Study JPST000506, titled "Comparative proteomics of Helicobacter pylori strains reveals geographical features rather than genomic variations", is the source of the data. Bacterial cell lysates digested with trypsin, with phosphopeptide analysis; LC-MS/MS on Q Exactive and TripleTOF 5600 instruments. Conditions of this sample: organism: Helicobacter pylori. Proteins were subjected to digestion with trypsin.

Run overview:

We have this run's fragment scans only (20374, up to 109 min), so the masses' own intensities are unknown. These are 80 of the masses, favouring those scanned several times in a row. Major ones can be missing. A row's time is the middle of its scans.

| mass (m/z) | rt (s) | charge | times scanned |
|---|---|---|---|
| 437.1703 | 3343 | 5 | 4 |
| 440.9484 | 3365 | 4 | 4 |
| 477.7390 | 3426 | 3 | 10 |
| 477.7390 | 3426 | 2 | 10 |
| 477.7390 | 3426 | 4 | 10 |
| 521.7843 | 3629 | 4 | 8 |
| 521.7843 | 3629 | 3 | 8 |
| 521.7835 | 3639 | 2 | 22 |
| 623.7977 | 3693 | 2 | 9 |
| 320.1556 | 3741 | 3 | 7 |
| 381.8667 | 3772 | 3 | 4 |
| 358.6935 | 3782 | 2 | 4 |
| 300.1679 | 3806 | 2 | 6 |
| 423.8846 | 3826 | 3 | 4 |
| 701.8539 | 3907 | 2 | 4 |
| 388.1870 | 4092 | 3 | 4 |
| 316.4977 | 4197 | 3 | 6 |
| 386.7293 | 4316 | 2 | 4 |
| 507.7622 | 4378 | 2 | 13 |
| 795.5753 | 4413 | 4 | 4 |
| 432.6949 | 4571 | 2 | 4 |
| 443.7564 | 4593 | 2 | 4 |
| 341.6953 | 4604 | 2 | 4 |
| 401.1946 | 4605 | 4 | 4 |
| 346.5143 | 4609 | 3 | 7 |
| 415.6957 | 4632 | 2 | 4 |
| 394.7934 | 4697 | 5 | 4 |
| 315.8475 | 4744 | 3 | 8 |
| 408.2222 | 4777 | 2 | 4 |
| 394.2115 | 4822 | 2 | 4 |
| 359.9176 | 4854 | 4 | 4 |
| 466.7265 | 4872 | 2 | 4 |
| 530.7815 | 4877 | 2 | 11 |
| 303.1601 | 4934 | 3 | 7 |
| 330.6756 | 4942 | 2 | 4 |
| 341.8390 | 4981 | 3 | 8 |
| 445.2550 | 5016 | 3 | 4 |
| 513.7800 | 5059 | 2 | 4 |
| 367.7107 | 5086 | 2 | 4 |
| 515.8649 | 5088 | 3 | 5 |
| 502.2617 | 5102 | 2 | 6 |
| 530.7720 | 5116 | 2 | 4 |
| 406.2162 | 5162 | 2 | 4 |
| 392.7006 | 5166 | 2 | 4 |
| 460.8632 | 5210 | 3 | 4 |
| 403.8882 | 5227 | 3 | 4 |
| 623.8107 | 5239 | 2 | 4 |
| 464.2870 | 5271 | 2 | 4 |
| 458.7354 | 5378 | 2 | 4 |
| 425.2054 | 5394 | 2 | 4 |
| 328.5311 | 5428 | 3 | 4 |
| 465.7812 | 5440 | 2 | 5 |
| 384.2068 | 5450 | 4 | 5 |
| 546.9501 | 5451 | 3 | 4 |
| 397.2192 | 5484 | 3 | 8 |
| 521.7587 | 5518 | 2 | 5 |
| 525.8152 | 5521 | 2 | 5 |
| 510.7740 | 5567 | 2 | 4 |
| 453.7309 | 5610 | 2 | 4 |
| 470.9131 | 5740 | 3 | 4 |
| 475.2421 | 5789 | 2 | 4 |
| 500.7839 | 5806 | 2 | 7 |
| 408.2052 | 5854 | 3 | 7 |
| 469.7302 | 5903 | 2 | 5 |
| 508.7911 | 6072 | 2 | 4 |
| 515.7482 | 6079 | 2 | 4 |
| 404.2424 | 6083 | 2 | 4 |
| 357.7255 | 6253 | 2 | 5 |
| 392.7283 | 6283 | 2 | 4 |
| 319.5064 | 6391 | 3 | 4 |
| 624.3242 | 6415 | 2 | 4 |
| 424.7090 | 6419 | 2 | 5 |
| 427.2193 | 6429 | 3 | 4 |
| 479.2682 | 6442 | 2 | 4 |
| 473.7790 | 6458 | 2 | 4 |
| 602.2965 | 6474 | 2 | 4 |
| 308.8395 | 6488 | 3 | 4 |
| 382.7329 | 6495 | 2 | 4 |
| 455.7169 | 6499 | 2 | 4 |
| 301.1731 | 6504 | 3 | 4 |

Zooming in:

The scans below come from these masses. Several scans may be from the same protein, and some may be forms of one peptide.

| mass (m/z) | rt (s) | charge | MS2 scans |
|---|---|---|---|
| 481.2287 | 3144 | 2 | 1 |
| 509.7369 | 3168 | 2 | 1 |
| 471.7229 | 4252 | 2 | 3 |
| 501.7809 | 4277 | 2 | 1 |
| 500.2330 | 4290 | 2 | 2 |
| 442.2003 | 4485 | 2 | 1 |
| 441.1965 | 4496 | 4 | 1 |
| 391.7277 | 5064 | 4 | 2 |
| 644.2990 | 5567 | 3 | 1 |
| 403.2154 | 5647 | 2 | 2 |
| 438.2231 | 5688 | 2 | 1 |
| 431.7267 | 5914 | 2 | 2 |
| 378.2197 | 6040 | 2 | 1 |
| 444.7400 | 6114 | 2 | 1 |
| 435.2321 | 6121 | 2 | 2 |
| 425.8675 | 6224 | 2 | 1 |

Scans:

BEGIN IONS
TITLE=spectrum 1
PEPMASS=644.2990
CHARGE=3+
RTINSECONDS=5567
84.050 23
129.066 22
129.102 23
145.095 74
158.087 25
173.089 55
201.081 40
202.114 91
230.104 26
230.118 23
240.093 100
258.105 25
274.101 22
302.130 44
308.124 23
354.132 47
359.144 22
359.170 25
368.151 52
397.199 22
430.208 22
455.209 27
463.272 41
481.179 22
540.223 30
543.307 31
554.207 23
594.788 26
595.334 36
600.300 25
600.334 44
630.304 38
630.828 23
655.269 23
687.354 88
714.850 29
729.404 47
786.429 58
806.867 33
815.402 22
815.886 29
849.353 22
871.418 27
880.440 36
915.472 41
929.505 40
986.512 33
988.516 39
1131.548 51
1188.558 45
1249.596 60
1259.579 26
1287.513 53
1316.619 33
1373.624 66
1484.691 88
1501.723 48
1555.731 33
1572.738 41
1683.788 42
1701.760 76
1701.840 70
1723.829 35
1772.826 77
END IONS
Possible sequences:
1. TAEQQNASDAEVSHMK(cam)K, probability 40%
2. TAEQQNASDAEVSH(cam)MKK, probability 15%
3. TAEQQNASDAEVSHM(cam)KK, probability 15%
4. none of these, probability 30%
The peaks do not settle the modification site.
Labelled peaks under the best match: y1-H2O 129.10 | a2 145.10 | b2 173.09 | internal-ASD 274.10 | b3 302.13 | internal-VSHM 455.21 | y3 463.27 | y10 2+ 594.79 | y4 600.33 | y11 2+ 630.30 | b6-NH3 655.27 | y5 687.35 | y6 786.43 | y14-NH3 2+ 806.87 | y14 2+ 815.40 | y7 915.47 | y8 986.51 | y10 1188.56 | y12 1373.62 | y13-NH3 1484.69 | y13 1501.72

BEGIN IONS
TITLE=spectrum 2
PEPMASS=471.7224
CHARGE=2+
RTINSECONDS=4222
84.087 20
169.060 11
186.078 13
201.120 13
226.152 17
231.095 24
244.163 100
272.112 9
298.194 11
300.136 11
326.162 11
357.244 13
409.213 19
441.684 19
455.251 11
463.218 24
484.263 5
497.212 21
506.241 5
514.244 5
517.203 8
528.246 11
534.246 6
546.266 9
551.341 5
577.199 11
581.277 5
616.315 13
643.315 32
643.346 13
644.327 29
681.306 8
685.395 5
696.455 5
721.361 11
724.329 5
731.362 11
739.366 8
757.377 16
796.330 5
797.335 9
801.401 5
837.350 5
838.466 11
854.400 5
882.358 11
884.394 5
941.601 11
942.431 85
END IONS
Possible sequences:
1. ANNPHFDK, probability 99%
Labelled peaks: b2-NH3 169.06 | y3 409.21 | precursor-NH3 2+ 463.22 | internal-PHFD 497.21 | y4-H2O 528.25 | b5 534.25 | y4 546.27 | y5 643.32 | b6 681.31 | y6-H2O 739.37 | y6 757.38 | b7 796.33

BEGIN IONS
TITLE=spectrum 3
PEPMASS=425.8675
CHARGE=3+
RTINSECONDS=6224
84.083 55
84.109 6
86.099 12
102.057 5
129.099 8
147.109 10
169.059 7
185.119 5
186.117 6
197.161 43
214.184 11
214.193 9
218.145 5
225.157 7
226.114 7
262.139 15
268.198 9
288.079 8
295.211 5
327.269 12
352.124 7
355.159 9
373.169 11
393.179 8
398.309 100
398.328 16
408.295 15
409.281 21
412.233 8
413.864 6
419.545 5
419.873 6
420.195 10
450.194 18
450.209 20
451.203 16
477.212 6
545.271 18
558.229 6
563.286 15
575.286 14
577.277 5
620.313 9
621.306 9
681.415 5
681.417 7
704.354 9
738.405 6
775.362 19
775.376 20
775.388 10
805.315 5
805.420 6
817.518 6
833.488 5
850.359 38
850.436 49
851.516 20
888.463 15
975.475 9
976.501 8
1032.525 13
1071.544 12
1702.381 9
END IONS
Possible sequences:
1. EGGGSLAEYH(cam)AK, probability 75%
2. none of these, probability 25%
Labelled peaks: immonium L/I 86.10 | b2-H2O 169.06 | y3 412.23 | precursor-H2O 3+ 419.87 | precursor-NH3 3+ 420.20 | y10 2+ 545.27 | y4 575.29 | y6 775.38 | y7 888.46 | y8 975.48 | y9 1032.53

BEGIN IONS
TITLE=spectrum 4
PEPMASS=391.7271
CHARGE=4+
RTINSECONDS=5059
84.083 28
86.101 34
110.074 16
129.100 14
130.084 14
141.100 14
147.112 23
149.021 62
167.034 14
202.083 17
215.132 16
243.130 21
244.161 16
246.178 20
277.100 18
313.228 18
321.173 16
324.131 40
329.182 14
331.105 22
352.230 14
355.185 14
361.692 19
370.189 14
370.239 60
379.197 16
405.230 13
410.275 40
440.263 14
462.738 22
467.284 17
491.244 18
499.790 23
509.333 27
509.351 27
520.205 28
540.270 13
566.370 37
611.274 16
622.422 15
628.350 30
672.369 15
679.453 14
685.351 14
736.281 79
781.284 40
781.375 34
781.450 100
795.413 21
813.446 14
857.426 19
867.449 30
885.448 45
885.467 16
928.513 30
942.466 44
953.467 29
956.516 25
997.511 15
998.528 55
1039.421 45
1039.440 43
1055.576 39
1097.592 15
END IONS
Possible sequences: none found

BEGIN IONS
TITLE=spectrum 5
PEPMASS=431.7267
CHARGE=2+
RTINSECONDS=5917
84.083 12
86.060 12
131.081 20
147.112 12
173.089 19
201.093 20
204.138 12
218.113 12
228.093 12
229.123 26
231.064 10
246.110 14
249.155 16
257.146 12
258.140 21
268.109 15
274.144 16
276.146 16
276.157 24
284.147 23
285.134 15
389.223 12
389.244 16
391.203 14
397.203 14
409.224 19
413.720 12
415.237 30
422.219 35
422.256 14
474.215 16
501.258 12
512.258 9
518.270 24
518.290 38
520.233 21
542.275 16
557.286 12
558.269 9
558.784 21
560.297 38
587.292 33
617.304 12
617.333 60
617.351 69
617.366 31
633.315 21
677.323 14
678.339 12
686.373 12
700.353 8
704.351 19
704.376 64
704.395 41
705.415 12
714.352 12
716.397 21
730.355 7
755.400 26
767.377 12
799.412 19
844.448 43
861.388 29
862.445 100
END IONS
Possible sequences:
1. (cam)-TSVEIEK, probability 80%
2. none of these, probability 20%
Labelled peaks: a1 131.08 | y1 147.11 | a2 218.11 | b2-H2O 228.09 | b2 246.11 | y2 276.16 | y3 389.24 | b4 474.22 | y4-NH3 501.26 | y4 518.29 | b5 587.29 | y5 617.35 | y6-H2O 686.37 | y6 704.38

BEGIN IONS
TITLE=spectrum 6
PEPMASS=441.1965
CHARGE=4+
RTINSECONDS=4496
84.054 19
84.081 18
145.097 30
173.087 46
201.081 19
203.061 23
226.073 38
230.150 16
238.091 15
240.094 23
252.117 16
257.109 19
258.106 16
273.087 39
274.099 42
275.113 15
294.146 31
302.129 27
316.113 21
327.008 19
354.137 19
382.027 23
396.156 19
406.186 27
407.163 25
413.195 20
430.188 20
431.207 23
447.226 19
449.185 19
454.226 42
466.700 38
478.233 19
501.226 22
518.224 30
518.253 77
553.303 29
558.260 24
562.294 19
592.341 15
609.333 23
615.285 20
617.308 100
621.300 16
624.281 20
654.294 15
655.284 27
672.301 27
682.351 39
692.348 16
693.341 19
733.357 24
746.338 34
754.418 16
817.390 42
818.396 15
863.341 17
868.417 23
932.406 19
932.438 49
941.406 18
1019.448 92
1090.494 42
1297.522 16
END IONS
Possible sequences:
1. TAEQQNASDAEVSHM(ox)K, probability 99%
Labelled peaks: immonium K-NH3 84.08 | a2 145.10 | y2-CH4SO 230.15 | y2 294.15 | b3 302.13 | internal-DAE 316.11 | y3-H2O 413.20 | b4 430.19 | y3 431.21 | y9-H2O 2+ 501.23 | b5 558.26 | y5 617.31 | b6-H2O 654.29 | b6 672.30 | y6-CH4SO 682.35 | y6 746.34 | y7 817.39 | y7 M+1 818.40 | y8-CH4SO 868.42 | y8 932.41 | y9 1019.45 | y10 1090.49

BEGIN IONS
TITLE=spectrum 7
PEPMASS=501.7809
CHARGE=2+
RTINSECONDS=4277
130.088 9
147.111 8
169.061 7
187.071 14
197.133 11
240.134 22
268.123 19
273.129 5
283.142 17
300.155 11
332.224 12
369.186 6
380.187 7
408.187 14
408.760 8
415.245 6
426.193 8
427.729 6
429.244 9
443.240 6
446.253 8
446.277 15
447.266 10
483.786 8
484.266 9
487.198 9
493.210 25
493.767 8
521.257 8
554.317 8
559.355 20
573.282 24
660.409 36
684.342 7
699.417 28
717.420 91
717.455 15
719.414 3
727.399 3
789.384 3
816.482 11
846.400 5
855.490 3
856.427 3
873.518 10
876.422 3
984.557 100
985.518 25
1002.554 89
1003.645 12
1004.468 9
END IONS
Possible sequences:
1. EGVGTINGKK, probability 99%
Labelled peaks: y1-NH3 130.09 | y1 147.11 | b2-H2O 169.06 | b2 187.07 | y3 332.22 | b5-H2O 426.19 | y4-NH3 429.24 | y4 446.28 | y5 559.36 | y6 660.41 | y7-H2O 699.42 | y7 717.42 | y8 816.48 | y9-H2O 855.49 | y9 873.52 | precursor 1002.55

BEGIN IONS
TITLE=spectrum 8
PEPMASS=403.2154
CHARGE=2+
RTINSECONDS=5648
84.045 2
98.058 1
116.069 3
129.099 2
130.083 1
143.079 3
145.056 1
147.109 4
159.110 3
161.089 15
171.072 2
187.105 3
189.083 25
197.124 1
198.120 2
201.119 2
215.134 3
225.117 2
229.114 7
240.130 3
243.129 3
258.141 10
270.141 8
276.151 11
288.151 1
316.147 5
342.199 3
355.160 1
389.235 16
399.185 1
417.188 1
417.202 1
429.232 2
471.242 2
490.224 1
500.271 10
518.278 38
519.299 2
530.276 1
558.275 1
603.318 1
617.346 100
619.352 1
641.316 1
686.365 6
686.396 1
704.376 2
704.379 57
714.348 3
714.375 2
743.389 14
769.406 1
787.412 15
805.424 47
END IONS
Possible sequences:
1. TSVEIEK, probability 99%
Labelled peaks: immonium E-H2O 84.05 | y1-H2O 129.10 | y1-NH3 130.08 | y1 147.11 | internal-SV-CO 159.11 | a2 161.09 | b2-H2O 171.07 | internal-SV 187.11 | b2 189.08 | internal-VE 229.11 | y2-H2O 258.14 | b3-H2O 270.14 | y2 276.15 | b3 288.15 | internal-SVE 316.15 | internal-VEI 342.20 | y3 389.24 | b4-H2O 399.19 | b4 417.20 | internal-SVEI 429.23 | internal-VEIE 471.24 | y4-H2O 500.27 | y4 518.28 | b5 530.28 | y5 617.35 | b6-H2O 641.32 | y6-H2O 686.37 | y6 704.38 | precursor 805.42

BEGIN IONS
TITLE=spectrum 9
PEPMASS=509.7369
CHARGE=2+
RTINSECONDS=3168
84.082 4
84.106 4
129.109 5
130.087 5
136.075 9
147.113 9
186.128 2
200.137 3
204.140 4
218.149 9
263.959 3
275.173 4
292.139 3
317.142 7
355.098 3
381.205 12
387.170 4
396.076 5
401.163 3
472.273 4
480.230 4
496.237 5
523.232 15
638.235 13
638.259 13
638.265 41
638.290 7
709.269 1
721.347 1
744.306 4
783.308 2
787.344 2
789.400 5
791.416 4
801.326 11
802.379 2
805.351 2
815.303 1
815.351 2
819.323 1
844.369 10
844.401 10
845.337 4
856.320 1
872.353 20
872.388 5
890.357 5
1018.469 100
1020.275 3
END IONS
Possible sequences:
1. (cam)-RHGDDYAK, probability 75%
2. RH(cam)GDDYAK, probability 10%
3. none of these, probability 15%
The peaks do not settle the modification site.
Labelled peaks under the best match: y1-NH3 130.09 | immonium Y 136.08 | y1 147.11 | y2-H2O 200.14 | y2 218.15 | b6 2+ 401.16 | y4 496.24 | b4 523.23 | b5 638.27 | b6-H2O 783.31 | y7-H2O 787.34 | b6 801.33 | y7 805.35 | a7 844.37 | b7 872.35 | precursor 1018.47

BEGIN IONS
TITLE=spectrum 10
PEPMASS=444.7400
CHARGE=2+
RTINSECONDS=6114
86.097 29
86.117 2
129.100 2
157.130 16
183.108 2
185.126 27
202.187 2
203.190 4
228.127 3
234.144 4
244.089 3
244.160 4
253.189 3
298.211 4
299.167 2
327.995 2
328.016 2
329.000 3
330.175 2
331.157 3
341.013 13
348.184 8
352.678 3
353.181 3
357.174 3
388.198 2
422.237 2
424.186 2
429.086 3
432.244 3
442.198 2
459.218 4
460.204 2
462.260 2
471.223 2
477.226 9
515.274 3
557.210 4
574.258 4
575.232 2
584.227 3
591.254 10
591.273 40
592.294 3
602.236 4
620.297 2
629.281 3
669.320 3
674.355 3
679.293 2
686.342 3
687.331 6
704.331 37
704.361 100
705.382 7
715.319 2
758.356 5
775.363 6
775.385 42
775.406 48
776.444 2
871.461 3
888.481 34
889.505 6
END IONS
Possible sequences:
1. LALNENSK, probability 99%
Labelled peaks: immonium L/I 86.10 | y1-H2O 129.10 | a2 157.13 | b2 185.13 | y2 234.14 | internal-NE 244.09 | b3 298.21 | internal-ALN 299.17 | y3-H2O 330.18 | y3-NH3 331.16 | y3 348.18 | y6 2+ 352.68 | internal-LNE 357.17 | y7 2+ 388.20 | y4-H2O 459.22 | y4-NH3 460.20 | y4 477.23 | y5 591.27 | y6-H2O 686.34 | y6-NH3 687.33 | y6 704.36 | y7-NH3 758.36 | y7 775.39

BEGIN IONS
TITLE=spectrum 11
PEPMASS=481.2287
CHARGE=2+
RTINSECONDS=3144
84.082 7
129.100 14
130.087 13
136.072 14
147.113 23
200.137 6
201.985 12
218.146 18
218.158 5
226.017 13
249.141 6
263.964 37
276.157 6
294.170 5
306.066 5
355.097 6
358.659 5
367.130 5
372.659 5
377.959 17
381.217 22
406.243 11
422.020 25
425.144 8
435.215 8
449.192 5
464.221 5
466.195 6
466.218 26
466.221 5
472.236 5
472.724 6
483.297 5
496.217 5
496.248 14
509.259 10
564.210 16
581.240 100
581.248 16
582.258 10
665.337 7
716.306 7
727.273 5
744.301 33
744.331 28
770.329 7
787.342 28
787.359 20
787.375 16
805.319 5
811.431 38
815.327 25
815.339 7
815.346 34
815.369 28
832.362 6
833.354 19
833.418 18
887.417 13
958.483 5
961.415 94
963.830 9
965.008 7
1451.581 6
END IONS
Possible sequences:
1. RHGDDYAK, probability 90%
Labelled peaks: immonium K-NH3 84.08 | y1-NH3 130.09 | y1 147.11 | y2 218.15 | b2-H2O 276.16 | b2 294.17 | b6 2+ 372.66 | y3 381.22 | internal-HGDD 425.14 | b4-NH3 449.19 | b4 466.22 | y4 496.25 | b5-NH3 564.21 | b5 581.24 | b6-NH3 727.27 | b6 744.30 | y7-H2O 787.34 | b7 815.35

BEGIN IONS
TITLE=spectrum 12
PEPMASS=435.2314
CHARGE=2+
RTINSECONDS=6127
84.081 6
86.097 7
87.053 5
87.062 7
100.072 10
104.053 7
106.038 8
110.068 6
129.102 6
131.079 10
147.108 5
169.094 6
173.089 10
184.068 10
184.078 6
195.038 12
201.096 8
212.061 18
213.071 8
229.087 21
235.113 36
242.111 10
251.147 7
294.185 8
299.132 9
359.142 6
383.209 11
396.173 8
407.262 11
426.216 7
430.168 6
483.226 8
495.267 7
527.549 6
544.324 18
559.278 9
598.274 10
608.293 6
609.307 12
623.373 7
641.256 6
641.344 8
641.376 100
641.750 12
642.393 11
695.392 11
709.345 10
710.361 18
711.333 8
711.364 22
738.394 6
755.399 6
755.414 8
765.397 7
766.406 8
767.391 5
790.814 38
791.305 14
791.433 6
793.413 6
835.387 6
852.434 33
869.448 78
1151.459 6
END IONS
Possible sequences:
1. NNPHLFK, probability 99%
Labelled peaks: immonium K-NH3 84.08 | immonium L/I 86.10 | y1-H2O 129.10 | a2 201.10 | y2 294.19 | y3 407.26 | internal-PHLF 495.27 | y4 544.32 | y5 641.38 | y6-NH3 738.39 | y6 755.41

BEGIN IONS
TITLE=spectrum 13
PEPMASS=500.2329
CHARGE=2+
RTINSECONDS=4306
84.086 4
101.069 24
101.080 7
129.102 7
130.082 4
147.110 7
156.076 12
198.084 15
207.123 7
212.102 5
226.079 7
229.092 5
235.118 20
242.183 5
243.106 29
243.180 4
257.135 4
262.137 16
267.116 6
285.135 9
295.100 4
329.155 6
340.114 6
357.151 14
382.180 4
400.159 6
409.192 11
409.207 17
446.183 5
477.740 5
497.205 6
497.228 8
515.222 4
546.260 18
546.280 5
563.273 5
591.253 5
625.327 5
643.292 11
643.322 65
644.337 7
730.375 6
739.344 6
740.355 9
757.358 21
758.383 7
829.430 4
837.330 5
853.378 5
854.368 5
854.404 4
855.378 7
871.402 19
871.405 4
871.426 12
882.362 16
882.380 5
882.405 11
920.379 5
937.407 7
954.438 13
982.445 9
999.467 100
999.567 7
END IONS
Relative to scan 2, this peptide measures about 57.02 Da heavier. Recurring here: that scan's y3, y4 and y5. Moved by the same mass: scan 2's b5 to 591.25.
Possible sequences:
1. (cam)-ANNPHFDK, probability 85%
2. none of these, probability 15%
Labelled peaks: a1 101.07 | y1-H2O 129.10 | y1 147.11 | b2-NH3 226.08 | b2 243.11 | y2 262.14 | a3 329.16 | b3 357.15 | internal-HFD 400.16 | y3 409.21 | y4 546.26 | b5 591.25 | y5 643.32 | y6-H2O 739.34 | y6 757.36 | y7-H2O 853.38 | y7-NH3 854.37 | y7 871.41

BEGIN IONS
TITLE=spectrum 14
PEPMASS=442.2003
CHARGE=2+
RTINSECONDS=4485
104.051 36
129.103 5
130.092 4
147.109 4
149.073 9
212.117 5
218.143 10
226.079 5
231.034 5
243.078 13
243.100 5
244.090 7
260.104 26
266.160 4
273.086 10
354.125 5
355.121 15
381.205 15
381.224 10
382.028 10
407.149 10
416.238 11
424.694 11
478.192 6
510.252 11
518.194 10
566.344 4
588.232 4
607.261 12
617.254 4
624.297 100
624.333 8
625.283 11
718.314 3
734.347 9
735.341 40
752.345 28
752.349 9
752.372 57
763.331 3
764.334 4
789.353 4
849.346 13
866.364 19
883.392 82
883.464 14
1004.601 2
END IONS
Possible sequences:
1. MQNEYAK, probability 60%
2. none of these, probability 40%
Labelled peaks: immonium M 104.05 | y1-H2O 129.10 | b2-NH3 243.08 | b2 260.10 | internal-NEYA 478.19 | y4 510.25 | y5-NH3 607.26 | y5 624.30 | y6-H2O 734.35 | y6-NH3 735.34 | y6 752.35 | precursor 883.39

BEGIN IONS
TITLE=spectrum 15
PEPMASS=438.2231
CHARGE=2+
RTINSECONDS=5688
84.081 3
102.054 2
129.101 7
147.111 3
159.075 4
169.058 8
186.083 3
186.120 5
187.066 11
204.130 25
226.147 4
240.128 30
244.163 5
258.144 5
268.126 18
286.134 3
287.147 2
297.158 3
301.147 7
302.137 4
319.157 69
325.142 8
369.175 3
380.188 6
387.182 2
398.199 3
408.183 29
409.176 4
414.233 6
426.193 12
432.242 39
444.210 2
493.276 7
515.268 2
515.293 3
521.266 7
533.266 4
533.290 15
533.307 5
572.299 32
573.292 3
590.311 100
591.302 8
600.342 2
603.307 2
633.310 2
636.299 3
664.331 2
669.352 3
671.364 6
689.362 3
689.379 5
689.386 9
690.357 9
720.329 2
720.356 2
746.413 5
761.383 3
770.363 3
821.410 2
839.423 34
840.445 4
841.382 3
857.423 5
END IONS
Relative to scan 7, the neutral mass is about 127.12 Da lighter. Recurring here: that scan's y1. Moved by the same mass: scan 7's y4 to 319.16 (y3 here), y5 to 432.24 (y4 here), y6 to 533.29 (y5 here), y7 to 590.31 (y6 here), y9 to 746.41 (y8 here).
Possible sequences:
1. EGVGTIN(deam)GK, probability 99%
Labelled peaks: immonium K-NH3 84.08 | a1 102.05 | y1-H2O 129.10 | y1 147.11 | a2 159.08 | b2-H2O 169.06 | y2 204.13 | a3 258.14 | b3-H2O 268.13 | b3 286.13 | y6-NH3 2+ 287.15 | y3-H2O 301.15 | y3-NH3 302.14 | y3 319.16 | internal-GTIN(deam) 387.18 | y4-H2O 414.23 | b5-H2O 426.19 | y4 432.24 | b5 444.21 | y5 533.29 | y6-H2O 572.30 | y6-NH3 573.29 | y6 590.31 | y7-H2O 671.36 | y7 689.39 | y8 746.41

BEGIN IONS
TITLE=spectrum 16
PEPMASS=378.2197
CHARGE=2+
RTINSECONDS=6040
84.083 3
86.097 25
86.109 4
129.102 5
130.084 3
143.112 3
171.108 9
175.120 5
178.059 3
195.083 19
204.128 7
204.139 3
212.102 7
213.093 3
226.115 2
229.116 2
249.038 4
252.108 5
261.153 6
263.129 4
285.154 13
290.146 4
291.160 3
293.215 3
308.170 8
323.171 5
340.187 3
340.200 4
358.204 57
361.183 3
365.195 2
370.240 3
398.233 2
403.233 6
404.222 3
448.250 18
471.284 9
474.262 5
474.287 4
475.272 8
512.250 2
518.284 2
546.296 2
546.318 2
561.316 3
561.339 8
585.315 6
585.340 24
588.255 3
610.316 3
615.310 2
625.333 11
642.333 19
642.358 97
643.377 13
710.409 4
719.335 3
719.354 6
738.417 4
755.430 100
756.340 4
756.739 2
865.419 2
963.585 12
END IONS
Possible sequences:
1. IGNLPNK, probability 99%
Labelled peaks: immonium L/I 86.10 | y1-H2O 129.10 | y1-NH3 130.08 | b2 171.11 | y2 261.15 | b3 285.15 | y3 358.20 | a4 370.24 | b4 398.23 | y4 471.28 | y5 585.34 | y6-NH3 625.33 | y6 642.36 | precursor 755.43

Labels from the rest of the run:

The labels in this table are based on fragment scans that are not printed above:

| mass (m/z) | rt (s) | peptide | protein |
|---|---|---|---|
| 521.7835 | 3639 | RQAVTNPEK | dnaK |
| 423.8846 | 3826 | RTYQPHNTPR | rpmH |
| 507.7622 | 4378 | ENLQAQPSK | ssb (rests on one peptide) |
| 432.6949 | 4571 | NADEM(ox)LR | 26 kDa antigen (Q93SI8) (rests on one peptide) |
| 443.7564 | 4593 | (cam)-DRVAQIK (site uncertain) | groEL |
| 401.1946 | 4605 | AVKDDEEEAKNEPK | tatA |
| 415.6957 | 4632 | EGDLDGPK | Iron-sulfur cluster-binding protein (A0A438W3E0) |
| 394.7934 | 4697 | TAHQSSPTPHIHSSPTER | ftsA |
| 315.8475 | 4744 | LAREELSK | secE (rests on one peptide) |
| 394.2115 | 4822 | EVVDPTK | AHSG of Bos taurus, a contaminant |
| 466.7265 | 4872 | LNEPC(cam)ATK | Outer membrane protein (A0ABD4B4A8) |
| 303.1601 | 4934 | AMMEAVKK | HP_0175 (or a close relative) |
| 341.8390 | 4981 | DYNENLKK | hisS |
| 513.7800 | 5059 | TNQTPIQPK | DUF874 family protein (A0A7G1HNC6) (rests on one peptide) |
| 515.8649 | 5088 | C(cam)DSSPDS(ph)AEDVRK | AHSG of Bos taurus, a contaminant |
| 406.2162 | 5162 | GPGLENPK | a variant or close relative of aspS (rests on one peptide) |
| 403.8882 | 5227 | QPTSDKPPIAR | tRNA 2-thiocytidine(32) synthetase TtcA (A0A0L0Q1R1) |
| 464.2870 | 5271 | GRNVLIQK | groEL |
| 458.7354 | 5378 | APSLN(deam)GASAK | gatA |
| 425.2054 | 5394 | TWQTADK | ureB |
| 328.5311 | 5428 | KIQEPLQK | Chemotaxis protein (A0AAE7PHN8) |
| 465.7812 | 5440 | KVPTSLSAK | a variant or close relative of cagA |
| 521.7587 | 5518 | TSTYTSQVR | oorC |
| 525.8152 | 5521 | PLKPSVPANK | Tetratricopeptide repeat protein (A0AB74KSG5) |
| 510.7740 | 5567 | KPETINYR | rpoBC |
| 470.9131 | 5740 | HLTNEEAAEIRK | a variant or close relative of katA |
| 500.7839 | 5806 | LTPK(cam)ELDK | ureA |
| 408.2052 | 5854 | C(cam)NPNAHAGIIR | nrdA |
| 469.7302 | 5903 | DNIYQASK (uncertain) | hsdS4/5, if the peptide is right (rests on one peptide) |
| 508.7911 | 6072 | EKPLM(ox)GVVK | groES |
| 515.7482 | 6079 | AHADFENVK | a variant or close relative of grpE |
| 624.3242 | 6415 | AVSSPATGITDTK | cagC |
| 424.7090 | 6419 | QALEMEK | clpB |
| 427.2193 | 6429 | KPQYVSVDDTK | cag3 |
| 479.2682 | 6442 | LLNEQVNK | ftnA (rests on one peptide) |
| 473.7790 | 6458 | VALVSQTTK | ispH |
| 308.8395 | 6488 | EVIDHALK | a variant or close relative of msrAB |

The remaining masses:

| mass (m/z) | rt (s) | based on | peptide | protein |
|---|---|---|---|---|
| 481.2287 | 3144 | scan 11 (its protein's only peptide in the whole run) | RHGDDYAK | HP_1588 (or a close relative) (rests on one peptide) |
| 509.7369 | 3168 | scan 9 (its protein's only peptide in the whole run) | (cam)-RHGDDYAK (site uncertain) | HP_1588 (or a close relative) (rests on one peptide) |
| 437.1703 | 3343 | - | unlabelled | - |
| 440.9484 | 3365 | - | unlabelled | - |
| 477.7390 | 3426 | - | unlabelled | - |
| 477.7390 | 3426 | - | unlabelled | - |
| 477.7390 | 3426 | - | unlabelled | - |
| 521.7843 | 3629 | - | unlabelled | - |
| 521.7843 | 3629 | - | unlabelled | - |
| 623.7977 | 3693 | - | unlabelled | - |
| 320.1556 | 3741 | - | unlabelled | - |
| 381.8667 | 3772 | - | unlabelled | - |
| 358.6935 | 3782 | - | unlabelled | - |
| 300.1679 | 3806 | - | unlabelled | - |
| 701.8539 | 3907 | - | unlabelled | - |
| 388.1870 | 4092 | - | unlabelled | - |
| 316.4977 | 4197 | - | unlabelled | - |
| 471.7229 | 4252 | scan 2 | ANNPHFDK | DUF465 domain-containing protein (A0A024C2Q9) |
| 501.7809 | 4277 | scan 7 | EGVGTINGKK | Beta sliding clamp (A0AAE7AR84) |
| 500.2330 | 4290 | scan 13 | (cam)-ANNPHFDK | DUF465 domain-containing protein (A0A024C2Q9) |
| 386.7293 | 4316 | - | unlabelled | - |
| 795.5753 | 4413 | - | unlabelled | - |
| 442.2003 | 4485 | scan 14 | MQNEYAK (uncertain) | Glycosyl transferase family 1 (A0ABD4B6P9), if the peptide is right |
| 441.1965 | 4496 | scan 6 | TAEQQNASDAEVSHM(ox)K | DUF465 domain-containing protein (A0A024C2Q9) |
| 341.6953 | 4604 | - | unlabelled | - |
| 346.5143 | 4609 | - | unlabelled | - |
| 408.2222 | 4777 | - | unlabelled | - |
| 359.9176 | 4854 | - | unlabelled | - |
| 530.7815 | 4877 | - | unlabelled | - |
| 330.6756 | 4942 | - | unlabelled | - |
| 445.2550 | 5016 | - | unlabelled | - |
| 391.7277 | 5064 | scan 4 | unlabelled | - |
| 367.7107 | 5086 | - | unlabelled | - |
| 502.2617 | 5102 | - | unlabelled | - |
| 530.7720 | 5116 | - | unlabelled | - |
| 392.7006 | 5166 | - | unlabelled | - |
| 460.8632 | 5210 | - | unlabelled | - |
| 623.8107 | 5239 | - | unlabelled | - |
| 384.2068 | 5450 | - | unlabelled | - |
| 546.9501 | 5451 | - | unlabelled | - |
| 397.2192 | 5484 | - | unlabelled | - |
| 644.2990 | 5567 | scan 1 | TAEQQNASDAEVSHMK(cam)K (only a guess) | DUF465 domain-containing protein (A0A024C2Q9), if the peptide is right |
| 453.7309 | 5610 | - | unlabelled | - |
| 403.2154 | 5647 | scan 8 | TSVEIEK | Beta sliding clamp (A0AAE7AR84) |
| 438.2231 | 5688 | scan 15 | EGVGTIN(deam)GK | Beta sliding clamp (A0AAE7AR84) |
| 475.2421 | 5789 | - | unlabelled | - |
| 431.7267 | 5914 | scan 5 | (cam)-TSVEIEK (uncertain) | Beta sliding clamp (A0AAE7AR84), if the peptide is right |
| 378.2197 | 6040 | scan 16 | IGNLPNK | selA |
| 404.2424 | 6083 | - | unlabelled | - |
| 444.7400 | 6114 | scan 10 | LALNENSK | selA |
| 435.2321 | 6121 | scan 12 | NNPHLFK | Glycosyl transferase family 1 (A0ABD4B6P9) |
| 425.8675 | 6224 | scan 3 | EGGGSLAEYH(cam)AK (uncertain) | APOA1 of Bos taurus, a contaminant, if the peptide is right |
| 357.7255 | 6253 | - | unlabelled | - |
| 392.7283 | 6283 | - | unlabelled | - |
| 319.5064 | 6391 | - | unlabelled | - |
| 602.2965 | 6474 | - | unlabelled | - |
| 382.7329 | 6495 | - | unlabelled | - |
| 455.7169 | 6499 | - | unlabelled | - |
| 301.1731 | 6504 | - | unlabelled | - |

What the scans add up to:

- Scans 2, 6 and 13: 2 peptides of DUF465 domain-containing protein (AA973_05620, A0A024C2Q9). These scans cover residues 14-21 and 35-50 of its 76 residues. Scan 1 may belong here too.
- Scans 7, 8 and 15: 3 peptides of Beta sliding clamp (HK440_04945, A0AAE7AR84). These scans cover residues 65-74 and 302-308 of its 374 residues. Scan 5 may belong here too.
- Scans 10 and 16: 2 peptides of L-seryl-tRNA(Sec) selenium transferase (selA, A0AAW8XE11). These scans cover residues 152-159 and 314-320 of its 386 residues.